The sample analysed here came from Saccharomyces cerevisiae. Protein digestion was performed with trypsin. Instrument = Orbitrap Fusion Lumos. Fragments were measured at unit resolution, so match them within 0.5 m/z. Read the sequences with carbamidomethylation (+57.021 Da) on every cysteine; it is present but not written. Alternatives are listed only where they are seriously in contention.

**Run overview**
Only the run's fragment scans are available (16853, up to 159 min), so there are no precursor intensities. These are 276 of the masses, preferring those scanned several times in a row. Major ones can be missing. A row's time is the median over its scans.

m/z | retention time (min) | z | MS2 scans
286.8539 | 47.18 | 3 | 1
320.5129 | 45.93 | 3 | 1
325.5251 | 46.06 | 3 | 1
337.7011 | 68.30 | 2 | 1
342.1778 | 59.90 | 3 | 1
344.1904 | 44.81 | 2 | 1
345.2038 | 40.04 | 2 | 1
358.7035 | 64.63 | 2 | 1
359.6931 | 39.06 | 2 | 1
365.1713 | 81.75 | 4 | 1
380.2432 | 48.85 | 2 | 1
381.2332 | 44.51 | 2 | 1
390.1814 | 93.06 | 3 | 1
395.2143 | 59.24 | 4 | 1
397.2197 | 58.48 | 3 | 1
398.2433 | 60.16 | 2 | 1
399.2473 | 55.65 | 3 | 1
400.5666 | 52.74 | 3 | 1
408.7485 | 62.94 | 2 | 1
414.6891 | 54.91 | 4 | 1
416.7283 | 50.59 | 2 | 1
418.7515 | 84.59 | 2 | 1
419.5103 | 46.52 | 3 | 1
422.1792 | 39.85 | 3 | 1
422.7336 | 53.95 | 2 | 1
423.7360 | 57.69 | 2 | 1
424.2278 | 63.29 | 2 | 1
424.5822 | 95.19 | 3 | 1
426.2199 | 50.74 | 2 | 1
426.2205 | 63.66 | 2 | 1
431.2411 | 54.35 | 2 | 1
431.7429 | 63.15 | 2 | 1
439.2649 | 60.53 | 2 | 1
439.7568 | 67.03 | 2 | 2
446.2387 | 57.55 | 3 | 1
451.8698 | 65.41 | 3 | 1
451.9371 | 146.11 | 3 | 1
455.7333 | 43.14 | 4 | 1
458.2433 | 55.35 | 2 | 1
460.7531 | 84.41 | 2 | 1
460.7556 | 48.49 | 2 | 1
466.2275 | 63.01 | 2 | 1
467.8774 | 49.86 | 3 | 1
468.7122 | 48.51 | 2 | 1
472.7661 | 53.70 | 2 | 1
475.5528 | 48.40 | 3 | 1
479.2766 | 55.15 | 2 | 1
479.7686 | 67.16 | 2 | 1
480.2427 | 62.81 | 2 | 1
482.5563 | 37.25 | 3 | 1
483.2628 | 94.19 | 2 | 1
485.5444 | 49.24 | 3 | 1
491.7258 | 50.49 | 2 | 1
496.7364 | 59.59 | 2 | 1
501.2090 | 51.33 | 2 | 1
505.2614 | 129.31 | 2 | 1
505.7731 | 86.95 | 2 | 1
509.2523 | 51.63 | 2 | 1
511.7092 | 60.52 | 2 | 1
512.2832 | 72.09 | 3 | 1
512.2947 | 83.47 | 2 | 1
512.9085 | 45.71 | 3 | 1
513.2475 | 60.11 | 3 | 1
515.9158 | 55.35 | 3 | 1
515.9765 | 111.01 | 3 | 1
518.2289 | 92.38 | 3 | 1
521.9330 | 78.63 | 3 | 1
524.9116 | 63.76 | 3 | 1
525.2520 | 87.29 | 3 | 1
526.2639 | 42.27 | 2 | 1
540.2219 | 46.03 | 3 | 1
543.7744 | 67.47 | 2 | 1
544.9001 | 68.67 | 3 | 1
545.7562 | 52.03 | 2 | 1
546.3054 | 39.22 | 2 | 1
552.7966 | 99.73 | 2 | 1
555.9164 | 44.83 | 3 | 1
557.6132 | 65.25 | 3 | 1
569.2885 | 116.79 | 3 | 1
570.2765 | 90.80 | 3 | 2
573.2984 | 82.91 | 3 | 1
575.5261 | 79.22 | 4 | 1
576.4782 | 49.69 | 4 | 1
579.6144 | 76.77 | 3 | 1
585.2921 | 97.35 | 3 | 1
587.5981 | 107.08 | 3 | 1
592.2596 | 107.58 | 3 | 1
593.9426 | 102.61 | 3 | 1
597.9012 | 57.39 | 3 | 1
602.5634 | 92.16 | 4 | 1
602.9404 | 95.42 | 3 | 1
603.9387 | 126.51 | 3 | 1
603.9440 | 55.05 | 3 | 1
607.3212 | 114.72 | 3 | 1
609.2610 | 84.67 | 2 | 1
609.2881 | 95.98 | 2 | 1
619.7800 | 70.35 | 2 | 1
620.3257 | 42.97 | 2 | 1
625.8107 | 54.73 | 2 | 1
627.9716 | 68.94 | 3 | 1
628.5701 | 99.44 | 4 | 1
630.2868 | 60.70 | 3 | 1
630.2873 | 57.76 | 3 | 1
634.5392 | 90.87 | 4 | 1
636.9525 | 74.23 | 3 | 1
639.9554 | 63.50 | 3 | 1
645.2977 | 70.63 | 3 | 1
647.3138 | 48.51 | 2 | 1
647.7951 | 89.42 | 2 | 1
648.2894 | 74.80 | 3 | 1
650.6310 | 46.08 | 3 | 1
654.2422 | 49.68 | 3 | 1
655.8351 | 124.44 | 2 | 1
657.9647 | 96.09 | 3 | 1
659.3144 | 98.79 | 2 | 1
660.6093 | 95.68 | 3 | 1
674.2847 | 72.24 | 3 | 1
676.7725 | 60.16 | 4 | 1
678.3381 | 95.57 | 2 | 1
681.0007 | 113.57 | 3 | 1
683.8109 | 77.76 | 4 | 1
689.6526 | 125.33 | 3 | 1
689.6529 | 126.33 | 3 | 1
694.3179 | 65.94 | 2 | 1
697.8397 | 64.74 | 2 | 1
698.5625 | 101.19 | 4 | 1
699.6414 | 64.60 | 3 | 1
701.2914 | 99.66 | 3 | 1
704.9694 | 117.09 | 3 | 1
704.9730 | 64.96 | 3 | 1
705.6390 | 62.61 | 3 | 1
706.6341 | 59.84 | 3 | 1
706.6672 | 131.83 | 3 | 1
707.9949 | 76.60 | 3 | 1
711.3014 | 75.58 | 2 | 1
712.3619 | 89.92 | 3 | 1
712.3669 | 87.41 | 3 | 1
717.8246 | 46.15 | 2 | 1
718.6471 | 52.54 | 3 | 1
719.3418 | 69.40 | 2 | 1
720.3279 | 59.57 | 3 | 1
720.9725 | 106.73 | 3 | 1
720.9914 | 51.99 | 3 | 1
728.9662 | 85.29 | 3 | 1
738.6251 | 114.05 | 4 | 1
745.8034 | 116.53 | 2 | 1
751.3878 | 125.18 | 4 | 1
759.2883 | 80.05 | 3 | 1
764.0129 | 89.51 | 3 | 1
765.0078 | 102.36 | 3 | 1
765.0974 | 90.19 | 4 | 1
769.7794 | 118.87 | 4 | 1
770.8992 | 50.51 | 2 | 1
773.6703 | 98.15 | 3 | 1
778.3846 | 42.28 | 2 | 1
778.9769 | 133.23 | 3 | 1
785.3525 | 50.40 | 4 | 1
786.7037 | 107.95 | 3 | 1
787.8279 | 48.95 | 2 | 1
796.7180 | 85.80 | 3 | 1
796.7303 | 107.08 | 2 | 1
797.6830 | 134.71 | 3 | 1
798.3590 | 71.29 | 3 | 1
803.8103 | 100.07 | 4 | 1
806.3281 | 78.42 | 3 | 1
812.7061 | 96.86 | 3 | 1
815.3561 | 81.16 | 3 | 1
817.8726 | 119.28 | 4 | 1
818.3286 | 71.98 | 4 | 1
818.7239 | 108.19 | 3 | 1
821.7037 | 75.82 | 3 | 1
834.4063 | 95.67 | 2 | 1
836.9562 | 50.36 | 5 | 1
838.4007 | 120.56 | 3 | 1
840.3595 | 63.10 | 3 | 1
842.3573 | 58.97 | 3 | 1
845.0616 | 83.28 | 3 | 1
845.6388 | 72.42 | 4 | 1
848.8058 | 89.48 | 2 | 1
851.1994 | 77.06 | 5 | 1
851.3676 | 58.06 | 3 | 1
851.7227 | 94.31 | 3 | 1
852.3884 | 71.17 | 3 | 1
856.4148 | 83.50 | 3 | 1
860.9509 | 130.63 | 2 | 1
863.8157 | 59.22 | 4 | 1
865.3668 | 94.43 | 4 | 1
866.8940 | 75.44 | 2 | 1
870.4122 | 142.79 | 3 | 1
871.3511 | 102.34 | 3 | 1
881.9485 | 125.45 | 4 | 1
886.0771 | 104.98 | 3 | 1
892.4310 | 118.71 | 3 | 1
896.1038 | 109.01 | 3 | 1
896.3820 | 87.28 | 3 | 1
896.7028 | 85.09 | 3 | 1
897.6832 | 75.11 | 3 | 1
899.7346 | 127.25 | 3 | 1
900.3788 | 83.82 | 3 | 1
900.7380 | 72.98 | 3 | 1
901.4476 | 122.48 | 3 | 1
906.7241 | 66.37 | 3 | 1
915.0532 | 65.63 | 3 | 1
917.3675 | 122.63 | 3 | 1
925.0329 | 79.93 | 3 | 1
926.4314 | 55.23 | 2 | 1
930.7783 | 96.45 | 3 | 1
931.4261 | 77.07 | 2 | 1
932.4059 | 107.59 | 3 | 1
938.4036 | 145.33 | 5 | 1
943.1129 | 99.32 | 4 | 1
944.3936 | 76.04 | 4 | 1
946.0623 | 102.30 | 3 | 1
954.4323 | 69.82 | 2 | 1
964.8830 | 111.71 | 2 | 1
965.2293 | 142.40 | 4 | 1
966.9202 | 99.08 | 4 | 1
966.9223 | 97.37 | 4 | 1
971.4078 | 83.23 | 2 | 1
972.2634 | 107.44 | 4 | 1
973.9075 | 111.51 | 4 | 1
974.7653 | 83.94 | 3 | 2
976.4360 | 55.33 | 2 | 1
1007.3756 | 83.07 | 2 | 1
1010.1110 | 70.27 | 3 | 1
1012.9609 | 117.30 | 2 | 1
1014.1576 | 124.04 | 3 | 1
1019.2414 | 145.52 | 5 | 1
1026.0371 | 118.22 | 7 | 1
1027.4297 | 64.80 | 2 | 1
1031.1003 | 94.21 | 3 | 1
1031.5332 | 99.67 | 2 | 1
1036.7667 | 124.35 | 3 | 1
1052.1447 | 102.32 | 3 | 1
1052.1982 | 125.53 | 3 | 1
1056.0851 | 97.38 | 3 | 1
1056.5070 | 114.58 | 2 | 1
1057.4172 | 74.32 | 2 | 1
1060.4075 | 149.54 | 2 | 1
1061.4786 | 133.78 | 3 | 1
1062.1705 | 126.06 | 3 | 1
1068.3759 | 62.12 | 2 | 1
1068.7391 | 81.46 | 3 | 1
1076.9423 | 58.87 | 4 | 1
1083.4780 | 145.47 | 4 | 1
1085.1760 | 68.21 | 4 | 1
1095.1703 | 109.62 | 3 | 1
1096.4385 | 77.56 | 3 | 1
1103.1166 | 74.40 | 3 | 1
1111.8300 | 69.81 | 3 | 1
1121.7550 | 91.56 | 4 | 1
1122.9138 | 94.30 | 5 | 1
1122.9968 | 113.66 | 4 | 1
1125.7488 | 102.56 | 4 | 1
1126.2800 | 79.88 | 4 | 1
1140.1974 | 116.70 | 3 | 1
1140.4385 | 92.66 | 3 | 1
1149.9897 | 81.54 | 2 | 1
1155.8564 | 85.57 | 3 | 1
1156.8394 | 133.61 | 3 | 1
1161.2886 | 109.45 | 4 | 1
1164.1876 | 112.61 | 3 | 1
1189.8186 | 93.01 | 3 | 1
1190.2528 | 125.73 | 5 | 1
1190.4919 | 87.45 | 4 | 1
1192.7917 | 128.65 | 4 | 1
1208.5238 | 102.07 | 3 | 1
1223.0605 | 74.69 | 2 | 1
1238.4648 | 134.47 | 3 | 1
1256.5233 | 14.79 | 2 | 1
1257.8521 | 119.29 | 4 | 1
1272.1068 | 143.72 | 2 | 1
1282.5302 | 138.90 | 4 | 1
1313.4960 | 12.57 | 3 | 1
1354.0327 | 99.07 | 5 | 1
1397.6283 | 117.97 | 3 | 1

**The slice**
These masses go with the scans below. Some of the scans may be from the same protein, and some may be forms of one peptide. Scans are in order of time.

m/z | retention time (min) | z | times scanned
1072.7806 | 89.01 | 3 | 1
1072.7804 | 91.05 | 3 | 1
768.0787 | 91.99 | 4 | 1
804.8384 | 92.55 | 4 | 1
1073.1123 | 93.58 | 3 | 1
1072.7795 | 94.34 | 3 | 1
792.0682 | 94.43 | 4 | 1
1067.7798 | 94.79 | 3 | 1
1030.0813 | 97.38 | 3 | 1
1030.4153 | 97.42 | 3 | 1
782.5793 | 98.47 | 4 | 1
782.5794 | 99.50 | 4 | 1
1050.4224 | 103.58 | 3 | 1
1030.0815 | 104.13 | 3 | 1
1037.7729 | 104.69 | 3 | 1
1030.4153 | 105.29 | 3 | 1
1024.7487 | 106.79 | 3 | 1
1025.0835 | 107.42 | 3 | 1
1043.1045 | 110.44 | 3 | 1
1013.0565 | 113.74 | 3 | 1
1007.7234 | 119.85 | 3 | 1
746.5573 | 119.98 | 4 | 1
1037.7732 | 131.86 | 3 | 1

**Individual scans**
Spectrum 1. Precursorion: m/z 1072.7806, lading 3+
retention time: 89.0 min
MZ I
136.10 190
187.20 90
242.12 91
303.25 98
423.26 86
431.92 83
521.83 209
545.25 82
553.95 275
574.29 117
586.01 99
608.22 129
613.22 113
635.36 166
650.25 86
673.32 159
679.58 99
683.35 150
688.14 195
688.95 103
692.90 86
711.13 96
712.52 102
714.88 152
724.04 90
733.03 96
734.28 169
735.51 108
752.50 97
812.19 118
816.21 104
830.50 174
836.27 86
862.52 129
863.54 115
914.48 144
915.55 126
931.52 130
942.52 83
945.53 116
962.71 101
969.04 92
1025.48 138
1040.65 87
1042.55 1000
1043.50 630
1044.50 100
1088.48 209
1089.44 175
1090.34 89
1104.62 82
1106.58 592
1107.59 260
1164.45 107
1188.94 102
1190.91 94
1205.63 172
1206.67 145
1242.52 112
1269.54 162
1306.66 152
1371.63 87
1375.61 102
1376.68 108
Peak assignments: 303.25 y2, 574.29 y5, 734.28 y6, 862.52 y7, 431.92 y7++, 1106.58 y9, 553.95 y9++, 1269.54 y10, 1104.62 b20++, 711.13 b6-H3PO4, 812.19 b7-H3PO4, 1375.61 b12-H3PO4, 724.04 b13-H3PO4++, 752.50 b14-H3PO4++, 635.36 y10++ or b10-H2O++, 1088.48 b9-H3PO4 or y9-H2O, 136.10 imm(Y), 1107.59 y9 iso1, 1376.68 b12-H3PO4 iso1
Call: MS[Phospho]DEEHTFETADAGSSATYPM[Oxidation]QCSALRK
Certainty: 0.20
Runners-up: MSDEEHTFETADAGSS[Phospho]ATYPM[Oxidation]QCSALRK 0.20; MSDEEHTFETADAGSSAT[Phospho]YPM[Oxidation]QCSALRK 0.15; MSDEEHTFETADAGS[Phospho]SATYPM[Oxidation]QCSALRK 0.15
The doubt is over which residue is modified.
From: Eukaryotic translation initiation factor 5A-1 (HYP2, P23301), if the peptide is right

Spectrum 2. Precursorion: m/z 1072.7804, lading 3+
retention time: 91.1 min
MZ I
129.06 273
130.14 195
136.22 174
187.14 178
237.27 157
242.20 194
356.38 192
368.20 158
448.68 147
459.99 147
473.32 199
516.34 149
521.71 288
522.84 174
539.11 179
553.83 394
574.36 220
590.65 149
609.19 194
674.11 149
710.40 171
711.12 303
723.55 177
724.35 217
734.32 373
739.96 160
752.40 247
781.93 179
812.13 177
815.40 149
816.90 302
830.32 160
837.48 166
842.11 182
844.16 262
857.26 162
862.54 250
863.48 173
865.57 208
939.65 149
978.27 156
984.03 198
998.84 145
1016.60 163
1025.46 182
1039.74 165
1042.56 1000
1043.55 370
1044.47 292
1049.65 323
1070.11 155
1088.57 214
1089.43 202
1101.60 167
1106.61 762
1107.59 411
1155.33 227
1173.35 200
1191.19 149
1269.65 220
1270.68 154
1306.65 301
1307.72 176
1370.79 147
Peak assignments: 574.36 y5, 734.32 y6, 862.54 y7, 1106.61 y9, 1269.65 y10, 1370.79 y11, 830.32 b7, 1088.57 y9-H2O, 752.40 b14-H2O++, 553.83 b9++ or y9++, 136.22 imm(Y), 863.48 y7 iso1, 1107.59 y9 iso1, 1270.68 y10 iso1
Call: MSDEEHTFETADAGSS[Phospho]ATYPM[Oxidation]QCSALRK
Certainty: 0.35
Runners-up: MSDEEHTFETADAGS[Phospho]SATYPM[Oxidation]QCSALRK 0.30; MS[Phospho]DEEHTFETADAGSSATYPM[Oxidation]QCSALRK 0.05; MSDEEHTFETADAGSSAT[Phospho]YPM[Oxidation]QCSALRK 0.05
The doubt is over which residue is modified.
From: Eukaryotic translation initiation factor 5A-1 (HYP2, P23301), if the peptide is right

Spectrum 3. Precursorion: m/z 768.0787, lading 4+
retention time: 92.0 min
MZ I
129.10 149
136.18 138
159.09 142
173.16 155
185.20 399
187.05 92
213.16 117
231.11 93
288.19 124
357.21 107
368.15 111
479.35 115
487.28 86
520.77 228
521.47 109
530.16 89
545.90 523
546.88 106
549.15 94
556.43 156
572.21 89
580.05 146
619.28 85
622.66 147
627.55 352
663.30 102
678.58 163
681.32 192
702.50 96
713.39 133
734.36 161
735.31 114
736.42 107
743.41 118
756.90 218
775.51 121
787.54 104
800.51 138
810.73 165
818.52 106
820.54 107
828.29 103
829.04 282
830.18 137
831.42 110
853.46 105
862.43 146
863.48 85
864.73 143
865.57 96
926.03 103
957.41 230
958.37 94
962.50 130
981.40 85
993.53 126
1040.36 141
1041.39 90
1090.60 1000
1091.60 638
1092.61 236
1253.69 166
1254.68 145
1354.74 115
Peak assignments: 487.28 y4, 734.36 y6, 862.43 y7, 993.53 y8, 1090.60 y9, 545.90 y9++, 1253.69 y10, 627.55 y10++, 1354.74 y11, 713.39 y12++, 756.90 y13++, 800.51 y14++, 829.04 y15++, 864.73 y16++, 129.10 y1-H2O, 556.43 y5-H2O, 185.20 b2-H3PO4, 681.32 b6-H3PO4, 828.29 b7-H3PO4, 479.35 b8-H3PO4++, 981.40 b18-H2O++, 957.41 b8-H3PO4 or y18++, 136.18 imm(Y), 863.48 y7 iso1, 1091.60 y9 iso1, 1254.68 y10 iso1
Call: S[Phospho]DEEHTFETADAGSSATYPMQCSALRK
Certainty: 0.90
Runners-up: SDEEHT[Phospho]FETADAGSSATYPMQCSALRK 0.05
The doubt is over which residue is modified.
From: Eukaryotic translation initiation factor 5A-1 (HYP2, P23301)

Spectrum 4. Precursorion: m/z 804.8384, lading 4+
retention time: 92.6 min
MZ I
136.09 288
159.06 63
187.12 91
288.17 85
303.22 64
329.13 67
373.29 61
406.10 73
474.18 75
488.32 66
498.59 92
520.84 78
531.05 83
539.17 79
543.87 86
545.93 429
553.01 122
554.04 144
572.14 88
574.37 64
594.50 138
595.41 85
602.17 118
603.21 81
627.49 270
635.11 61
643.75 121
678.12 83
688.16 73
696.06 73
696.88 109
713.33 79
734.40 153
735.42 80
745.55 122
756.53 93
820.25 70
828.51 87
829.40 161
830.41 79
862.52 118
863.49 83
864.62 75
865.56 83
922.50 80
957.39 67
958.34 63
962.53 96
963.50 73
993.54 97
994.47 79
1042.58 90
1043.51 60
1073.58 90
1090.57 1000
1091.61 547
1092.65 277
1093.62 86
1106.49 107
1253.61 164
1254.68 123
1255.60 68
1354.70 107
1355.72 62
Against scan 3, the neutral mass is about 147.04 Da heavier. Shared peaks include scan 3's y7, y8, y9, y9++, y10, y10++, y11 and y12++.
Peak assignments: 303.22 y2, 574.37 y5, 734.40 y6, 862.52 y7, 993.54 y8, 1090.57 y9, 545.93 y9++, 1253.61 y10, 627.49 y10++, 1354.70 y11, 678.12 y11++, 713.33 y12++, 957.39 y18++, 688.16 b5, 602.17 b9++, 745.55 b12++, 1073.58 y9-NH3, 488.32 b8-H3PO4++, 553.01 b9-H3PO4++ or y15+++, 136.09 imm(Y), 735.42 y6 iso1, 863.49 y7 iso1, 1091.61 y9 iso1, 1254.68 y10 iso1, 1355.72 y11 iso1
Call: M[Oxidation]S[Phospho]DEEHTFETADAGSSATYPMQCSALRK
Certainty: 0.60
Runners-up: M[Oxidation]SDEEHT[Phospho]FETADAGSSATYPMQCSALRK 0.20; M[Oxidation]SDEEHTFET[Phospho]ADAGSSATYPMQCSALRK 0.20
The doubt is over which residue is modified.
From: Eukaryotic translation initiation factor 5A-1 (HYP2, P23301)

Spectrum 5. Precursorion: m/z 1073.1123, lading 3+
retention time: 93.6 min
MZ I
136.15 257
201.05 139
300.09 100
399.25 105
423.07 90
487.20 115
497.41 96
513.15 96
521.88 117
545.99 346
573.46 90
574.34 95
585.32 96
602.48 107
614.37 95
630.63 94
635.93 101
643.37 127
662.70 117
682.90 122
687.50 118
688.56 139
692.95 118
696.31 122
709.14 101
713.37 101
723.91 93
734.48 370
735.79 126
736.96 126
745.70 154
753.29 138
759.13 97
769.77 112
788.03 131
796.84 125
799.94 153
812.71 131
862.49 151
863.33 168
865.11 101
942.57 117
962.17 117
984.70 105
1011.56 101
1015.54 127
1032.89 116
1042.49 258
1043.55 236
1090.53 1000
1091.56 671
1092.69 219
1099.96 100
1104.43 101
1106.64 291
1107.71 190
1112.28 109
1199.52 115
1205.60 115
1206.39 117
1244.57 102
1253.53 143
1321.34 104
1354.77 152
Peak assignments: 487.20 y4, 574.34 y5, 734.48 y6, 862.49 y7, 497.41 y8++, 1090.53 y9, 545.99 y9++, 1253.53 y10, 1354.77 y11, 713.37 y12++, 399.25 y3-NH3, 1104.43 b9-H3PO4, 1205.60 b10-H3PO4, 696.31 b12-H3PO4++, 136.15 imm(Y), 1091.56 y9 iso1
Call: M[Oxidation]S[Phospho]DEEHTFETADAGSSATYPMQCSALRK via the M+1 peak
Certainty: 0.30
Runners-up: M[Oxidation]SDEEHTFETADAGSS[Phospho]ATYPMQCSALRK via the M+1 peak 0.25; M[Oxidation]SDEEHT[Phospho]FETADAGSSATYPMQCSALRK via the M+1 peak 0.20; M[Oxidation]SDEEHTFET[Phospho]ADAGSSATYPMQCSALRK via the M+1 peak 0.10
The doubt is over which residue is modified.
From: Eukaryotic translation initiation factor 5A-1 (HYP2, P23301)

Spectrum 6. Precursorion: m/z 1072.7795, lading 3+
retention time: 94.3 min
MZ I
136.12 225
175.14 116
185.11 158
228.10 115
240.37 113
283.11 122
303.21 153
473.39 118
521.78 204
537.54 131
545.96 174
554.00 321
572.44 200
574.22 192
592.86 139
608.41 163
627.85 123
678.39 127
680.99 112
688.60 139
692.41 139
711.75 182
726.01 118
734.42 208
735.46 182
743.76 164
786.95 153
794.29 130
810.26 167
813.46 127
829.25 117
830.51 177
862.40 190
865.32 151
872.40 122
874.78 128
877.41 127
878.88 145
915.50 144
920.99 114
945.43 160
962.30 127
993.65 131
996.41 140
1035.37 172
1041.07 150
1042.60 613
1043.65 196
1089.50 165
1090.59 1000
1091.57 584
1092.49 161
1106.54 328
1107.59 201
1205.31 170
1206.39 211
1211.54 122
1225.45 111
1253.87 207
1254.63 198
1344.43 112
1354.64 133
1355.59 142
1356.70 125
Peak assignments: 303.21 y2, 574.22 y5, 734.42 y6, 862.40 y7, 993.65 y8, 1090.59 y9, 545.96 y9++, 1253.87 y10, 1354.64 y11, 962.30 y17++ or y26-H3PO4+++, 136.12 imm(Y), 1091.57 y9 iso1, 1355.59 y11 iso1
Call: M[Oxidation]SDEEHTFETADAGSS[Phospho]ATYPMQCSALRK
Certainty: 0.25
Runners-up: M[Oxidation]SDEEHTFETADAGS[Phospho]SATYPMQCSALRK 0.25; M[Oxidation]SDEEHT[Phospho]FETADAGSSATYPMQCSALRK 0.15; M[Oxidation]S[Phospho]DEEHTFETADAGSSATYPMQCSALRK 0.15
The doubt is over which residue is modified.
From: Eukaryotic translation initiation factor 5A-1 (HYP2, P23301), if the peptide is right

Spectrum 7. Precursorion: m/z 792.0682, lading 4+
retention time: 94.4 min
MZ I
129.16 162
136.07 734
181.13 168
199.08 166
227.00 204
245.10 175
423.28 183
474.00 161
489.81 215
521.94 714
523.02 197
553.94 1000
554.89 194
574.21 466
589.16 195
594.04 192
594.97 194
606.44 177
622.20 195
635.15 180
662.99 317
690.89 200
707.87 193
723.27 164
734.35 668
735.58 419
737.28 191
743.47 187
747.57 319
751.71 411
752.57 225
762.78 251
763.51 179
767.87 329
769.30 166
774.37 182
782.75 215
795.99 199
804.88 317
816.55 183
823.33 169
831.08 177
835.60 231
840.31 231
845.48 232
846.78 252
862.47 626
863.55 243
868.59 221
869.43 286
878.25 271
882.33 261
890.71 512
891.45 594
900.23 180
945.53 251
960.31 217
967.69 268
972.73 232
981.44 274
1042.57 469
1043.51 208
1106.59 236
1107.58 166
Peak assignments: 574.21 y5, 734.35 y6, 862.47 y7, 1106.59 y9, 553.94 y9++, 804.88 y13++, 747.57 y20+++, 129.16 y1-H2O, 845.48 y7-NH3, 981.44 b18-H3PO4++, 767.87 precursor-H3PO4++++, 136.07 imm(Y), 863.55 y7 iso1, 1107.58 y9 iso1
Call: S[Phospho]DEEHTFETADAGSS[Phospho]ATYPM[Oxidation]QCSALRK
Certainty: 0.25
Runners-up: S[Phospho]DEEHTFETADAGSSAT[Phospho]YPM[Oxidation]QCSALRK 0.10; SDEEHT[Phospho]FETADAGSS[Phospho]ATYPM[Oxidation]QCSALRK 0.10; SDEEHTFET[Phospho]ADAGSS[Phospho]ATYPM[Oxidation]QCSALRK 0.10
The doubt is over which residue is modified.
From: Eukaryotic translation initiation factor 5A-1 (HYP2, P23301), if the peptide is right

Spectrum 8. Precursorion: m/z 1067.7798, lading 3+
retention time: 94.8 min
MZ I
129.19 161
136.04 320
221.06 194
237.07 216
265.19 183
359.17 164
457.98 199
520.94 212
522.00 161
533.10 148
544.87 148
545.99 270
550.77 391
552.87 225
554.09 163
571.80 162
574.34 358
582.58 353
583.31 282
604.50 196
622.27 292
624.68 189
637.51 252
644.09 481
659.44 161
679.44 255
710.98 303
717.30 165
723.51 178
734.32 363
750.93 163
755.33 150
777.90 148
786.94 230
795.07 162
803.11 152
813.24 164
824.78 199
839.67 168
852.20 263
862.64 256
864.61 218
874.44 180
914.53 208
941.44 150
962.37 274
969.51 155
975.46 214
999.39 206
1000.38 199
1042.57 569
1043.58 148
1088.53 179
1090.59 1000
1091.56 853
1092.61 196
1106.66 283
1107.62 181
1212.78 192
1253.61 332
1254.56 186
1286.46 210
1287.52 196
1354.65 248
Peak assignments: 574.34 y5, 734.32 y6, 1090.59 y9, 545.99 y9++, 1253.61 y10, 1354.65 y11, 864.61 y16++, 129.19 y1-H2O, 975.46 y8-H2O, 544.87 b9-H3PO4++, 644.09 b10++ or a5, 136.04 imm(Y), 1091.56 y9 iso1, 1254.56 y10 iso1
Call: MS[Phospho]DEEHTFETADAGSSATYPMQCSALRK via the M+1 peak
Certainty: 0.30
Runners-up: MSDEEHTFET[Phospho]ADAGSSATYPMQCSALRK via the M+1 peak 0.20; MSDEEHT[Phospho]FETADAGSSATYPMQCSALRK via the M+1 peak 0.20; MSDEEHTFETADAGSS[Phospho]ATYPMQCSALRK via the M+1 peak 0.10
The doubt is over which residue is modified.
From: Eukaryotic translation initiation factor 5A-1 (HYP2, P23301), if the peptide is right

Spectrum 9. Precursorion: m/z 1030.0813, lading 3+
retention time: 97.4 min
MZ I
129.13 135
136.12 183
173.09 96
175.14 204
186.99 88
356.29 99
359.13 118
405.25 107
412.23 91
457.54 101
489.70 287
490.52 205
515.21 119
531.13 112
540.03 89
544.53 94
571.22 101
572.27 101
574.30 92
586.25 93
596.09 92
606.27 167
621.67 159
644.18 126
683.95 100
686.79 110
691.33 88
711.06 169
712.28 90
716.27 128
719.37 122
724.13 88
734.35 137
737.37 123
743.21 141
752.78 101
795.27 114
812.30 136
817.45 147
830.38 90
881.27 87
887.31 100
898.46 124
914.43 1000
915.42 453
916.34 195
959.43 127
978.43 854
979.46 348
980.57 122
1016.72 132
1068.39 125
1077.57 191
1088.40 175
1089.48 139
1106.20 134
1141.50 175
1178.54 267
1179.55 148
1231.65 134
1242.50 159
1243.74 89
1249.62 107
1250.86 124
Peak assignments: 175.14 y1, 359.13 y3, 606.27 y5, 734.35 y6, 881.27 y7, 978.43 y8, 489.70 y8++, 1141.50 y9, 571.22 y9++, 1242.50 y10, 1016.72 y19++, 405.25 b6++, 737.37 b12++, 356.29 b6-H3PO4++, 812.30 b7-H3PO4, 959.43 b8-H3PO4, 1088.40 b9-H3PO4, 644.18 b10++ or a5, 136.12 imm(Y), 979.46 y8 iso1, 1089.48 b9-H3PO4 iso1
Call: MS[Phospho]DEEHTFETADAGSSATYPM[Oxidation]QCSALR
Certainty: 0.60
Runners-up: MSDEEHTFET[Phospho]ADAGSSATYPM[Oxidation]QCSALR 0.20; MSDEEHT[Phospho]FETADAGSSATYPM[Oxidation]QCSALR 0.05; MSDEEHTFETADAGS[Phospho]SATYPM[Oxidation]QCSALR 0.05
The doubt is over which residue is modified.
From: Eukaryotic translation initiation factor 5A-1 (HYP2, P23301)

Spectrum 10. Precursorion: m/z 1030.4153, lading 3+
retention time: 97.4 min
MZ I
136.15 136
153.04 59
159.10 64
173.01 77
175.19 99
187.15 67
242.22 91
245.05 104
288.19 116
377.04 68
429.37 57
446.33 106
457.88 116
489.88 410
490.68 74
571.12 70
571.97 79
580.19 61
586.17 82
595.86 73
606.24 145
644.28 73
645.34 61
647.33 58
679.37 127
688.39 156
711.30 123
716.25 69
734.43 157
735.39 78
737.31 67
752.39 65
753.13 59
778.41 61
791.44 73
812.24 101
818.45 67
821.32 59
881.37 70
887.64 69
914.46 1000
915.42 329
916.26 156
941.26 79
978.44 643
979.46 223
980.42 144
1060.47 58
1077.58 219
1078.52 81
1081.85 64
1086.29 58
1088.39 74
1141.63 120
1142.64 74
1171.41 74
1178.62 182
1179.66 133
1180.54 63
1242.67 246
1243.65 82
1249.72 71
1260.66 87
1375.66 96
Peak assignments: 175.19 y1, 288.19 y2, 446.33 y4, 606.24 y5, 734.43 y6, 881.37 y7, 978.44 y8, 489.88 y8++, 1141.63 y9, 1242.67 y10, 737.31 b12++, 429.37 y4-NH3, 711.30 b6-H3PO4, 812.24 b7-H3PO4, 1088.39 b9-H3PO4, 1260.66 b11-H3PO4, 1375.66 b12-H3PO4, 688.39 b12-H3PO4++, 752.39 b14-H3PO4++, 136.15 imm(Y), 735.39 y6 iso1, 979.46 y8 iso1, 1142.64 y9 iso1, 1243.65 y10 iso1
Call: MS[Phospho]DEEHTFETADAGSSATYPM[Oxidation]QCSALR via the M+1 peak
Certainty: 0.70
Runners-up: MSDEEHT[Phospho]FETADAGSSATYPM[Oxidation]QCSALR via the M+1 peak 0.20; MSDEEHTFET[Phospho]ADAGSSATYPM[Oxidation]QCSALR via the M+1 peak 0.05
The doubt is over which residue is modified.
From: Eukaryotic translation initiation factor 5A-1 (HYP2, P23301)

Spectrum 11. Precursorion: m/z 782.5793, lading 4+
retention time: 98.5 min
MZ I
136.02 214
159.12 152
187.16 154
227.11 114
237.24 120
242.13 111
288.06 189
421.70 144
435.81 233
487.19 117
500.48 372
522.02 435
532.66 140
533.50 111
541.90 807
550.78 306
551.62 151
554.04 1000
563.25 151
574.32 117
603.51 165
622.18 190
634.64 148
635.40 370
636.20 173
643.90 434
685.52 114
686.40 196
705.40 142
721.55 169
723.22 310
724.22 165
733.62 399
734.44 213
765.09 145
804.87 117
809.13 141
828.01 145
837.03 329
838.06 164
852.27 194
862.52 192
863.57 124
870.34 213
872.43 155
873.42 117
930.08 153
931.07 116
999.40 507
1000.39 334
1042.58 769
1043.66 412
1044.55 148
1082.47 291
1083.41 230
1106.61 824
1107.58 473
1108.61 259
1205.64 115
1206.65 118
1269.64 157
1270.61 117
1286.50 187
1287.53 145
Peak assignments: 487.19 y4, 574.32 y5, 862.52 y7, 1106.61 y9, 554.04 y9++, 1269.64 y10, 721.55 y12++, 765.09 y13++, 837.03 y15++, 872.43 y16++, 828.01 y15-H2O++, 227.11 b2-H3PO4, 622.18 b5-H3PO4, 723.22 b6-H3PO4, 435.81 b7-H3PO4++, 999.40 b8-H3PO4, 500.48 b8-H3PO4++, 550.78 b9-H3PO4++, 1286.50 b11-H3PO4, 643.90 b11-H3PO4++, 635.40 b10++ or y10++, 870.34 b7-H3PO4 or b16-H2O++, 930.08 y17++ or b17++, 136.02 imm(Y), 724.22 b6-H3PO4 iso1, 863.57 y7 iso1, 1000.39 b8-H3PO4 iso1, 1107.58 y9 iso1, 1270.61 y10 iso1, 1287.53 b11-H3PO4 iso1
Call: [Acetyl]-S[Phospho]DEEHTFETADAGSSATYPM[Oxidation]QCSALRK
Certainty: 0.60
Runners-up: [Acetyl]-SDEEHT[Phospho]FETADAGSSATYPM[Oxidation]QCSALRK 0.30; [Acetyl]-SDEEHTFET[Phospho]ADAGSSATYPM[Oxidation]QCSALRK 0.05
The doubt is over which residue is modified.
From: Eukaryotic translation initiation factor 5A-1 (HYP2, P23301)

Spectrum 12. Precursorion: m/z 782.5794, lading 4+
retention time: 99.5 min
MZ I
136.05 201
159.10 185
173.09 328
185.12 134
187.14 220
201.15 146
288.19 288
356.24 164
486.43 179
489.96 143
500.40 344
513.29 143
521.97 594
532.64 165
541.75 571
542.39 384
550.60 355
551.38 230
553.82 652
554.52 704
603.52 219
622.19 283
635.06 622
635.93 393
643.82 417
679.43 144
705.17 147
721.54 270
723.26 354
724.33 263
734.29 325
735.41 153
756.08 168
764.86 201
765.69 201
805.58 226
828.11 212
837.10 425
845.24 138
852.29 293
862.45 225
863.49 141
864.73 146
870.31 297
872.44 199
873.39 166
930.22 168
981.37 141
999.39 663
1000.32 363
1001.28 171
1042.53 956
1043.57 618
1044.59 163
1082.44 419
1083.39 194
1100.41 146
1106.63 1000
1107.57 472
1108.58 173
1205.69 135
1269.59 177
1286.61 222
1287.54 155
Peak assignments: 734.29 y6, 862.45 y7, 1106.63 y9, 553.82 y9++, 1269.59 y10, 721.54 y12++, 764.86 y13++, 837.10 y15++, 872.44 y16++, 828.11 y15-H2O++, 356.24 b3-H3PO4, 622.19 b5-H3PO4, 723.26 b6-H3PO4, 999.39 b8-H3PO4, 500.40 b8-H3PO4++, 1100.41 b9-H3PO4, 550.60 b9-H3PO4++, 1286.61 b11-H3PO4, 643.82 b11-H3PO4++, 679.43 b12-H3PO4++, 870.31 b7-H3PO4 or b16-H2O++, 930.22 y17++ or b17++, 136.05 imm(Y), 735.41 y6 iso1, 863.49 y7 iso1, 1000.32 b8-H3PO4 iso1, 1107.57 y9 iso1, 1287.54 b11-H3PO4 iso1
Call: [Acetyl]-S[Phospho]DEEHTFETADAGSSATYPM[Oxidation]QCSALRK
Certainty: 0.98
From: Eukaryotic translation initiation factor 5A-1 (HYP2, P23301)

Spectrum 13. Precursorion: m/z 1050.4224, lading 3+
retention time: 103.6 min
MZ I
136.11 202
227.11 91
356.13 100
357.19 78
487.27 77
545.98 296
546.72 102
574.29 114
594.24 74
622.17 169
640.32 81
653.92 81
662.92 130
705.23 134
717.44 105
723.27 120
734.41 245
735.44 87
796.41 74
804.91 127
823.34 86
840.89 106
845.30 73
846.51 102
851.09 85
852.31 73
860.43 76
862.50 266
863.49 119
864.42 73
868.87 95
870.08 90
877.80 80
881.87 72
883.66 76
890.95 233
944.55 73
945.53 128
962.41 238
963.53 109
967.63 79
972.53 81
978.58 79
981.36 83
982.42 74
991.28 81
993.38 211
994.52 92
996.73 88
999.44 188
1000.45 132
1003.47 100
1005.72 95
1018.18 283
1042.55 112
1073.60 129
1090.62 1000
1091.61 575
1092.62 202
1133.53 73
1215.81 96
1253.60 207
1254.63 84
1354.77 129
Peak assignments: 487.27 y4, 574.29 y5, 734.41 y6, 862.50 y7, 993.38 y8, 1090.62 y9, 545.98 y9++, 1253.60 y10, 1354.77 y11, 717.44 y6-NH3, 845.30 y7-NH3, 1073.60 y9-NH3, 662.92 b11-H3PO4++, 981.36 b18-H3PO4++, 1018.18 precursor-H3PO4+++, 136.11 imm(Y), 735.44 y6 iso1, 863.49 y7 iso1, 994.52 y8 iso1, 1091.61 y9 iso1, 1254.63 y10 iso1
Call: S[Phospho]DEEHT[Phospho]FETADAGSSATYPMQCSALRK
Certainty: 0.30
Runners-up: S[Phospho]DEEHTFET[Phospho]ADAGSSATYPMQCSALRK 0.20; SDEEHT[Phospho]FET[Phospho]ADAGSSATYPMQCSALRK 0.10; S[Phospho]DEEHTFETADAGSS[Phospho]ATYPMQCSALRK 0.10
The doubt is over which residue is modified.
From: Eukaryotic translation initiation factor 5A-1 (HYP2, P23301), if the peptide is right

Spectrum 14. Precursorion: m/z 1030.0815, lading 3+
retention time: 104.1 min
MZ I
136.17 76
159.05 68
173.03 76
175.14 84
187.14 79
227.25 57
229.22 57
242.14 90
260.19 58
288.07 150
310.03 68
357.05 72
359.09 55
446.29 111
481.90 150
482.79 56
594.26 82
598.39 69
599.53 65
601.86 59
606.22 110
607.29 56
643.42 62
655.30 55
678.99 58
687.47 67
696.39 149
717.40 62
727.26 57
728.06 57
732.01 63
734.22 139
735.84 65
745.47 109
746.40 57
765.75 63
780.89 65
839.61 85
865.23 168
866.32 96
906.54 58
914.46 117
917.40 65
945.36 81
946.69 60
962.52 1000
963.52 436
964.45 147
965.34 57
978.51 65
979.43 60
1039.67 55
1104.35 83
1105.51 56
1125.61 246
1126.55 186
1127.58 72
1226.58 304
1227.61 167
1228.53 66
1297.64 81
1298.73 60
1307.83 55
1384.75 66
Peak assignments: 175.14 y1, 288.07 y2, 446.29 y4, 606.22 y5, 734.22 y6, 865.23 y7, 962.52 y8, 481.90 y8++, 1125.61 y9, 1226.58 y10, 1297.64 y11, 1384.75 y12, 601.86 b9++, 745.47 b12++, 780.89 b13++, 717.40 y6-NH3, 945.36 y8-NH3, 727.26 b6-H3PO4, 1104.35 b9-H3PO4, 696.39 b12-H3PO4++, 732.01 b13-H3PO4++, 136.17 imm(Y), 607.29 y5 iso1, 866.32 y7 iso1, 963.52 y8 iso1, 1105.51 b9-H3PO4 iso1, 1126.55 y9 iso1, 1227.61 y10 iso1, 1298.73 y11 iso1
Call: M[Oxidation]S[Phospho]DEEHTFETADAGSSATYPMQCSALR
Certainty: 0.50
Runners-up: M[Oxidation]SDEEHT[Phospho]FETADAGSSATYPMQCSALR 0.35; M[Oxidation]SDEEHTFET[Phospho]ADAGSSATYPMQCSALR 0.05
The doubt is over which residue is modified.
From: Eukaryotic translation initiation factor 5A-1 (HYP2, P23301)

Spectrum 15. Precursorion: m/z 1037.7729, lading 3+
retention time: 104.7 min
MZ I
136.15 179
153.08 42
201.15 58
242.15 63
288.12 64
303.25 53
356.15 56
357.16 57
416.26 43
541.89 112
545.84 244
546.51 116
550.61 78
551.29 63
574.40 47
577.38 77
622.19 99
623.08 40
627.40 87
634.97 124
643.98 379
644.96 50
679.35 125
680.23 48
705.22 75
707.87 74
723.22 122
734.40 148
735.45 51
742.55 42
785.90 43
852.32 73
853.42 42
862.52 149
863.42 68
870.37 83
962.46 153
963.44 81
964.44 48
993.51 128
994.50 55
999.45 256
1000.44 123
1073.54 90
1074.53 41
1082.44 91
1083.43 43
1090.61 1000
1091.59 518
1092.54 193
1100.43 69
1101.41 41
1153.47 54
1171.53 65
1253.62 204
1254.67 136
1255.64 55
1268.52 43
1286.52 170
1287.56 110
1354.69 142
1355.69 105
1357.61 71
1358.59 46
Relative to scan 12, this peptide measures about 15.99 Da lighter. Shared peaks include that scan's y6 and y7. Moved by the same mass, divided by the ion's charge: scan 12's y9 to 1090.61, y9++ to 545.84, y10 to 1253.62.
Peak assignments: 303.25 y2, 416.26 y3, 574.40 y5, 734.40 y6, 862.52 y7, 993.51 y8, 1090.61 y9, 545.84 y9++, 1253.62 y10, 627.40 y10++, 1354.69 y11, 1073.54 y9-NH3, 356.15 b3-H3PO4, 622.19 b5-H3PO4, 723.22 b6-H3PO4, 1100.43 b9-H3PO4, 550.61 b9-H3PO4++, 1171.53 b10-H3PO4, 1286.52 b11-H3PO4, 643.98 b11-H3PO4++, 1357.61 b12-H3PO4, 679.35 b12-H3PO4++, 707.87 b13-H3PO4++, 962.46 b18-H3PO4++, 870.37 b7-H3PO4 or b16-H2O++, 136.15 imm(Y), 623.08 b5-H3PO4 iso1, 735.45 y6 iso1, 863.42 y7 iso1, 994.50 y8 iso1, 1074.53 y9-NH3 iso1, 1091.59 y9 iso1, 1101.41 b9-H3PO4 iso1, 1254.67 y10 iso1, 1287.56 b11-H3PO4 iso1, 1355.69 y11 iso1, 1358.59 b12-H3PO4 iso1
Call: [Acetyl]-S[Phospho]DEEHTFETADAGSSATYPMQCSALRK
Certainty: 0.80
Runners-up: [Acetyl]-SDEEHT[Phospho]FETADAGSSATYPMQCSALRK 0.15
The doubt is over which residue is modified.
From: Eukaryotic translation initiation factor 5A-1 (HYP2, P23301)

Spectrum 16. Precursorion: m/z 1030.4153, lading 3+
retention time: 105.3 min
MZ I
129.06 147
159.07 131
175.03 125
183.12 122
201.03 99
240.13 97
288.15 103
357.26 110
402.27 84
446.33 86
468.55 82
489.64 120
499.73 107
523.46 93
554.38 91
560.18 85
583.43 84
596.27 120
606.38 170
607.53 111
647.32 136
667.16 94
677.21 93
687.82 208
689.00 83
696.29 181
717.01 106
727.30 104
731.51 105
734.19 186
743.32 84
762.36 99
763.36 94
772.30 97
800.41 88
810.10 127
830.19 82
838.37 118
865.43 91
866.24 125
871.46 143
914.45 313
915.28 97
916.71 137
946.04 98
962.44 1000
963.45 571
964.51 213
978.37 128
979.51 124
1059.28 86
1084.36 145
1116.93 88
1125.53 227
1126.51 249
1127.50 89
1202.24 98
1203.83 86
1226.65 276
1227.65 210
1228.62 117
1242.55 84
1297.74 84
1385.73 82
Peak assignments: 175.03 y1, 288.15 y2, 446.33 y4, 606.38 y5, 734.19 y6, 865.43 y7, 962.44 y8, 1125.53 y9, 1226.65 y10, 1297.74 y11, 1202.24 b9, 687.82 b11++, 696.29 b12-H3PO4++, 727.30 b6-H3PO4 or y13-H2O++, 800.41 y15++ or b14-H2O++, 963.45 y8 iso1, 1227.65 y10 iso1
Call: M[Oxidation]S[Phospho]DEEHTFETADAGSSATYPMQCSALR via the M+1 peak
Certainty: 0.70
Runners-up: M[Oxidation]SDEEHT[Phospho]FETADAGSSATYPMQCSALR via the M+1 peak 0.25
The doubt is over which residue is modified.
From: Eukaryotic translation initiation factor 5A-1 (HYP2, P23301)

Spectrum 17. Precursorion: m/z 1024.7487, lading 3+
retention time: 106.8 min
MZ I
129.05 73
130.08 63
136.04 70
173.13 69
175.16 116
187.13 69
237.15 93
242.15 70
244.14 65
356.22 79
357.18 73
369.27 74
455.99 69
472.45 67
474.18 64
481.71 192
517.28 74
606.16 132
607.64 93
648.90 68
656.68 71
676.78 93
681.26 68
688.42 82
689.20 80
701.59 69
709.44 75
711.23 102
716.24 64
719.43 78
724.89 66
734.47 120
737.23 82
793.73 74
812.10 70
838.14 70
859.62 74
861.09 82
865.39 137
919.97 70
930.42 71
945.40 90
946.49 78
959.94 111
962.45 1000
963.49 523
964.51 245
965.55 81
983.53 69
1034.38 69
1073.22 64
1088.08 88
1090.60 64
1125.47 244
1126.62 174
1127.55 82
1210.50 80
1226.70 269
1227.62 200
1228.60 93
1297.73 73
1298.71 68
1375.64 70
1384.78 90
Peak assignments: 175.16 y1, 606.16 y5, 734.47 y6, 865.39 y7, 962.45 y8, 481.71 y8++, 1125.47 y9, 1226.70 y10, 1297.73 y11, 1384.78 y12, 737.23 b12++, 945.40 y8-NH3, 711.23 b6-H3PO4, 356.22 b6-H3PO4++, 1375.64 b12-H3PO4, 688.42 b12-H3PO4++, 136.04 imm(Y), 963.49 y8 iso1, 1126.62 y9 iso1, 1227.62 y10 iso1, 1298.71 y11 iso1
Call: MS[Phospho]DEEHTFETADAGSSATYPMQCSALR
Certainty: 0.70
Runners-up: MSDEEHT[Phospho]FETADAGSSATYPMQCSALR 0.20; MSDEEHTFET[Phospho]ADAGSSATYPMQCSALR 0.10
The doubt is over which residue is modified.
From: Eukaryotic translation initiation factor 5A-1 (HYP2, P23301)

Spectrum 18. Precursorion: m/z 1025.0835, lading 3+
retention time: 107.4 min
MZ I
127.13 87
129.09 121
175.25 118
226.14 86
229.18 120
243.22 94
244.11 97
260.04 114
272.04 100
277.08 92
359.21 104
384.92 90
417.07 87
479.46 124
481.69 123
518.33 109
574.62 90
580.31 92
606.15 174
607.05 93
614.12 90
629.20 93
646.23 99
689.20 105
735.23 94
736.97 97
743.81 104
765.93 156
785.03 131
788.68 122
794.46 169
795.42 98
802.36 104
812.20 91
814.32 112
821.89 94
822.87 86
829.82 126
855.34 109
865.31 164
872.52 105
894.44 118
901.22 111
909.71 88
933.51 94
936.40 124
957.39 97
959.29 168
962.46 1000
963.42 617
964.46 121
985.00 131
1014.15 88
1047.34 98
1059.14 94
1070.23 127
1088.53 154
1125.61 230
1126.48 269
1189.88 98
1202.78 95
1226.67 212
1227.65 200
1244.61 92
Peak assignments: 175.25 y1, 359.21 y3, 606.15 y5, 865.31 y7, 962.46 y8, 1125.61 y9, 1226.67 y10, 614.12 y10++, 1088.53 b9-H3PO4, 607.05 y5 iso1, 963.42 y8 iso1, 1227.65 y10 iso1
Call: MS[Phospho]DEEHTFETADAGSSATYPMQCSALR via the M+1 peak
Certainty: 0.45
Runners-up: MSDEEHT[Phospho]FETADAGSSATYPMQCSALR via the M+1 peak 0.15; MSDEEHTFETADAGS[Phospho]SATYPMQCSALR via the M+1 peak 0.15; MSDEEHTFET[Phospho]ADAGSSATYPMQCSALR via the M+1 peak 0.10
The doubt is over which residue is modified.
From: Eukaryotic translation initiation factor 5A-1 (HYP2, P23301)

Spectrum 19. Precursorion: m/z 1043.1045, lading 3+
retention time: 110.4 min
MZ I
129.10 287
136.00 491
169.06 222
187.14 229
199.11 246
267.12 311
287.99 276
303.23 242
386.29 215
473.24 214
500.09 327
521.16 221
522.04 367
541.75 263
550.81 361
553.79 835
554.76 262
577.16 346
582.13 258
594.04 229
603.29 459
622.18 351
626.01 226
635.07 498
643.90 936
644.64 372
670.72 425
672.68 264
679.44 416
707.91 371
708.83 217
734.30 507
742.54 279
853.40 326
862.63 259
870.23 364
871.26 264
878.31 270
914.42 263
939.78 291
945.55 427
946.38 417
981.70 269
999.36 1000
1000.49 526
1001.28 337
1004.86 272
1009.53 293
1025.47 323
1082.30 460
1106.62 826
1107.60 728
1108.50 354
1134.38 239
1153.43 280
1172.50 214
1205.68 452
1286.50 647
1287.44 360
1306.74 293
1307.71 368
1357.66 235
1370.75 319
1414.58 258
Same neutral mass as scan 12, in a different charge state, but 11 min later. The peaks in common include scan 12's y6, y7, y9 and y9++.
Peak assignments: 303.23 y2, 287.99 y5++, 734.30 y6, 862.63 y7, 1009.53 y8, 1106.62 y9, 553.79 y9++, 1370.75 y11, 582.13 y16+++, 129.10 y1-H2O, 622.18 b5-H3PO4, 999.36 b8-H3PO4, 500.09 b8-H3PO4++, 550.81 b9-H3PO4++, 1286.50 b11-H3PO4, 1357.66 b12-H3PO4, 679.44 b12-H3PO4++, 1414.58 b13-H3PO4, 707.91 b13-H3PO4++, 1307.71 b24-H3PO4++, 870.23 b7-H3PO4 or b16-H2O++, 136.00 imm(Y), 1000.49 b8-H3PO4 iso1, 1107.60 y9 iso1, 1287.44 b11-H3PO4 iso1
Call: [Acetyl]-S[Phospho]DEEHTFETADAGSSATYPM[Oxidation]QCSALRK
Certainty: 0.80
Runners-up: [Acetyl]-SDEEHT[Phospho]FETADAGSSATYPM[Oxidation]QCSALRK 0.15
The doubt is over which residue is modified.
From: Eukaryotic translation initiation factor 5A-1 (HYP2, P23301)

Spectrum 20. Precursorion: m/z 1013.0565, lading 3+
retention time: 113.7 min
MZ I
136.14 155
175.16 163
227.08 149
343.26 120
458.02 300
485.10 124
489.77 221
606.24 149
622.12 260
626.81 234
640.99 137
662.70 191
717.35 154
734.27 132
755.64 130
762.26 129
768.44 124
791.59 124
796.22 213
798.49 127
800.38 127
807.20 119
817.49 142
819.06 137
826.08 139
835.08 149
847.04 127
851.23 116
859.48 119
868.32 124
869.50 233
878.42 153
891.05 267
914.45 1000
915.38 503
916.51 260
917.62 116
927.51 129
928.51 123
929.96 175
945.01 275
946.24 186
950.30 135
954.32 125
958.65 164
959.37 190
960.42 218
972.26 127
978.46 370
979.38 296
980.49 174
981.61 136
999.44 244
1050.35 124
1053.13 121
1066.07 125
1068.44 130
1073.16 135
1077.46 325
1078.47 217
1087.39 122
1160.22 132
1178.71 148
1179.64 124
Peak assignments: 175.16 y1, 606.24 y5, 734.27 y6, 978.46 y8, 489.77 y8++, 717.35 y6-NH3, 960.42 y8-H2O, 662.70 b11-H3PO4++, 136.14 imm(Y)
Call: S[Phospho]DEEHT[Phospho]FETADAGSSATYPM[Oxidation]QCSALR
Certainty: 0.40
Runners-up: S[Phospho]DEEHTFETADAGSSATY[Phospho]PM[Oxidation]QCSALR 0.15; S[Phospho]DEEHTFET[Phospho]ADAGSSATYPM[Oxidation]QCSALR 0.10
The doubt is over which residue is modified.
From: Eukaryotic translation initiation factor 5A-1 (HYP2, P23301), if the peptide is right

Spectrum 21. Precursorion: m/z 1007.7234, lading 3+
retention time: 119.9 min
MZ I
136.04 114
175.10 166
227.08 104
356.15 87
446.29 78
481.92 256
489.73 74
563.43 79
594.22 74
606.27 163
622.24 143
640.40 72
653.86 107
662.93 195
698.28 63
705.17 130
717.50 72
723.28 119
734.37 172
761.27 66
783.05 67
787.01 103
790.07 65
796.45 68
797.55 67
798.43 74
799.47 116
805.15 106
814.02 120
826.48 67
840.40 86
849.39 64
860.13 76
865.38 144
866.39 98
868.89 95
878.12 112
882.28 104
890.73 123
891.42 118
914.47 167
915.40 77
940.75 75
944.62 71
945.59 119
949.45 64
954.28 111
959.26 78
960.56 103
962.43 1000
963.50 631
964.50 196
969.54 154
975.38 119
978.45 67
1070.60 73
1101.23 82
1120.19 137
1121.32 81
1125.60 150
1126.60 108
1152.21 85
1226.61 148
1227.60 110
Peak assignments: 175.10 y1, 446.29 y4, 606.27 y5, 734.37 y6, 865.38 y7, 962.43 y8, 481.92 y8++, 1125.60 y9, 563.43 y9++, 1226.61 y10, 761.27 b6-H3PO4, 662.93 b11-H3PO4++, 698.28 b12-H3PO4++, 814.02 b15-H3PO4++, 975.38 precursor-H3PO4+++, 136.04 imm(Y), 866.39 y7 iso1, 963.50 y8 iso1, 1126.60 y9 iso1, 1227.60 y10 iso1
Call: S[Phospho]DEEHT[Phospho]FETADAGSSATYPMQCSALR
Certainty: 0.45
Runners-up: S[Phospho]DEEHTFET[Phospho]ADAGSSATYPMQCSALR 0.15; S[Phospho]DEEHTFETADAGS[Phospho]SATYPMQCSALR 0.10; S[Phospho]DEEHTFETADAGSS[Phospho]ATYPMQCSALR 0.10
The doubt is over which residue is modified.
From: Eukaryotic translation initiation factor 5A-1 (HYP2, P23301), if the peptide is right

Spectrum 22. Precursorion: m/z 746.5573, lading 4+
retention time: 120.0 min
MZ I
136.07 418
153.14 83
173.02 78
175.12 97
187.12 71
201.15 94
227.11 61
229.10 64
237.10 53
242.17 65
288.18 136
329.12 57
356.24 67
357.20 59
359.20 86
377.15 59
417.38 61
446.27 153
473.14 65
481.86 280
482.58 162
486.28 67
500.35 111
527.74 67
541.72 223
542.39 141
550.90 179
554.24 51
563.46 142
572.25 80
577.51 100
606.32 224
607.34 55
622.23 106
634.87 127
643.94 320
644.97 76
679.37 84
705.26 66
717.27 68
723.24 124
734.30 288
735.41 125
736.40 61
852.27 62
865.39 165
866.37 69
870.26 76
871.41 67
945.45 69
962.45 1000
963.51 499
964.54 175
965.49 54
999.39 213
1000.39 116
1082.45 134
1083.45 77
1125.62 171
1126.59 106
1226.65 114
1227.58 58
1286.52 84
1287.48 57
Peak assignments: 175.12 y1, 288.18 y2, 359.20 y3, 446.27 y4, 606.32 y5, 734.30 y6, 865.39 y7, 962.45 y8, 481.86 y8++, 563.46 y9++, 1226.65 y10, 1082.45 y20++, 717.27 y6-NH3, 945.45 y8-NH3, 227.11 b2-H3PO4, 356.24 b3-H3PO4, 622.23 b5-H3PO4, 723.24 b6-H3PO4, 999.39 b8-H3PO4, 500.35 b8-H3PO4++, 550.90 b9-H3PO4++, 1286.52 b11-H3PO4, 643.94 b11-H3PO4++, 679.37 b12-H3PO4++, 1125.62 b20++ or y9, 136.07 imm(Y), 607.34 y5 iso1, 735.41 y6 iso1, 866.37 y7 iso1, 963.51 y8 iso1, 1000.39 b8-H3PO4 iso1, 1227.58 y10 iso1, 1287.48 b11-H3PO4 iso1
Call: [Acetyl]-S[Phospho]DEEHTFETADAGSSATYPMQCSALR
Certainty: 0.75
Runners-up: [Acetyl]-SDEEHT[Phospho]FETADAGSSATYPMQCSALR 0.20
The doubt is over which residue is modified.
From: Eukaryotic translation initiation factor 5A-1 (HYP2, P23301)

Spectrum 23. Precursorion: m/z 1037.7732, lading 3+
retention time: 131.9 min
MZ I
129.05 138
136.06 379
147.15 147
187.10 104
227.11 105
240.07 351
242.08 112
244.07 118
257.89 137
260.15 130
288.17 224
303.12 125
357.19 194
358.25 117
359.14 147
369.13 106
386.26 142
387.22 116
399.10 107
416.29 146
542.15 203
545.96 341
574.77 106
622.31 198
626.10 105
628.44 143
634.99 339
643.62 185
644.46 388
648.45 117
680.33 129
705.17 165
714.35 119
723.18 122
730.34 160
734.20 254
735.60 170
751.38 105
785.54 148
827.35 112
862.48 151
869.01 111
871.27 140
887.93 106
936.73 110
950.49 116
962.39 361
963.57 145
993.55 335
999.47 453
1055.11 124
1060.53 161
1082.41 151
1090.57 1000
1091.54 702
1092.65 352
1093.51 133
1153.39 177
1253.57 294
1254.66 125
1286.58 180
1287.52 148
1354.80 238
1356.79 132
Relative to scan 12, the neutral mass is about 15.99 Da lighter. Shared peaks include that scan's y6 and y7. Shifted by that mass, divided by the ion's charge: that scan's y9 to 1090.57, y9++ to 545.96, y10 to 1253.57.
Peak assignments: 147.15 y1, 303.12 y2, 416.29 y3, 734.20 y6, 862.48 y7, 993.55 y8, 1090.57 y9, 545.96 y9++, 1253.57 y10, 1354.80 y11, 634.99 b10++, 129.05 y1-H2O, 227.11 b2-H2O, 622.31 b5-H2O, 723.18 b6-H3PO4, 999.47 b8-H3PO4, 1286.58 b11-H3PO4, 751.38 b14-H3PO4++, 962.39 b18-H3PO4++ or y26-H3PO4+++, 136.06 imm(Y), 1091.54 y9 iso1, 1254.66 y10 iso1, 1287.52 b11-H3PO4 iso1
Call: [Acetyl]-SDEEHT[Phospho]FETADAGSSATYPMQCSALRK
Certainty: 0.50
Runners-up: [Acetyl]-S[Phospho]DEEHTFETADAGSSATYPMQCSALRK 0.20; [Acetyl]-SDEEHTFET[Phospho]ADAGSSATYPMQCSALRK 0.15; [Acetyl]-SDEEHTFETADAGS[Phospho]SATYPMQCSALRK 0.10
The doubt is over which residue is modified.
From: Eukaryotic translation initiation factor 5A-1 (HYP2, P23301)

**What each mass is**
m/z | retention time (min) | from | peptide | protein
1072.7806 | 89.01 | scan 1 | MS[Phospho]DEEHTFETADAGSSATYPM[Oxidation]QCSALRK (only a guess) | HYP2, if the peptide is right
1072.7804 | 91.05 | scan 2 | MSDEEHTFETADAGSS[Phospho]ATYPM[Oxidation]QCSALRK (only a guess) | HYP2, if the peptide is right
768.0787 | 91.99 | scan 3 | S[Phospho]DEEHTFETADAGSSATYPMQCSALRK (site uncertain) | HYP2
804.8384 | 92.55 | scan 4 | M[Oxidation]S[Phospho]DEEHTFETADAGSSATYPMQCSALRK (site uncertain) | HYP2
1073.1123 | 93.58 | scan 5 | M[Oxidation]S[Phospho]DEEHTFETADAGSSATYPMQCSALRK via the M+1 peak (site uncertain) | HYP2
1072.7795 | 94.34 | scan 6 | M[Oxidation]SDEEHTFETADAGSS[Phospho]ATYPMQCSALRK (only a guess) | HYP2, if the peptide is right
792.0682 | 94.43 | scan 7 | S[Phospho]DEEHTFETADAGSS[Phospho]ATYPM[Oxidation]QCSALRK (only a guess) | HYP2, if the peptide is right
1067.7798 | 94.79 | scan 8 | MS[Phospho]DEEHTFETADAGSSATYPMQCSALRK via the M+1 peak (only a guess) | HYP2, if the peptide is right
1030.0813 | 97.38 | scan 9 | MS[Phospho]DEEHTFETADAGSSATYPM[Oxidation]QCSALR (site uncertain) | HYP2
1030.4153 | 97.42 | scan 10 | MS[Phospho]DEEHTFETADAGSSATYPM[Oxidation]QCSALR via the M+1 peak (site uncertain) | HYP2
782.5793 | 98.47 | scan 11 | [Acetyl]-S[Phospho]DEEHTFETADAGSSATYPM[Oxidation]QCSALRK (site uncertain) | HYP2
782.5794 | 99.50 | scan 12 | [Acetyl]-S[Phospho]DEEHTFETADAGSSATYPM[Oxidation]QCSALRK | HYP2
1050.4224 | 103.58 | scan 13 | S[Phospho]DEEHT[Phospho]FETADAGSSATYPMQCSALRK (only a guess) | HYP2, if the peptide is right
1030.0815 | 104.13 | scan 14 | M[Oxidation]S[Phospho]DEEHTFETADAGSSATYPMQCSALR (site uncertain) | HYP2
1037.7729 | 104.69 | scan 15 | [Acetyl]-S[Phospho]DEEHTFETADAGSSATYPMQCSALRK (site uncertain) | HYP2
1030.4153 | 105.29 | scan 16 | M[Oxidation]S[Phospho]DEEHTFETADAGSSATYPMQCSALR via the M+1 peak (site uncertain) | HYP2
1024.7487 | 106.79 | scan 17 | MS[Phospho]DEEHTFETADAGSSATYPMQCSALR (site uncertain) | HYP2
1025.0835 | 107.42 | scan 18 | MS[Phospho]DEEHTFETADAGSSATYPMQCSALR via the M+1 peak (site uncertain) | HYP2
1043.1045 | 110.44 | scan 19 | [Acetyl]-S[Phospho]DEEHTFETADAGSSATYPM[Oxidation]QCSALRK (site uncertain) | HYP2
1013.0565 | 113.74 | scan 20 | S[Phospho]DEEHT[Phospho]FETADAGSSATYPM[Oxidation]QCSALR (only a guess) | HYP2, if the peptide is right
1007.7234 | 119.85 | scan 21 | S[Phospho]DEEHT[Phospho]FETADAGSSATYPMQCSALR (only a guess) | HYP2, if the peptide is right
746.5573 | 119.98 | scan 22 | [Acetyl]-S[Phospho]DEEHTFETADAGSSATYPMQCSALR (site uncertain) | HYP2
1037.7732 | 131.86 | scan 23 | [Acetyl]-SDEEHT[Phospho]FETADAGSSATYPMQCSALRK (site uncertain) | HYP2

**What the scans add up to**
- Scans 3, 4, 5, 9, 10, 11, 12, 14, 15, 16, 17, 18, 19, 22 and 23: 4 peptides of Eukaryotic translation initiation factor 5A-1 (HYP2, P23301). These scans cover residues 1-28 of its 157 residues. Scans 1, 2, 6, 7, 8, 13, 20 and 21 may belong here too.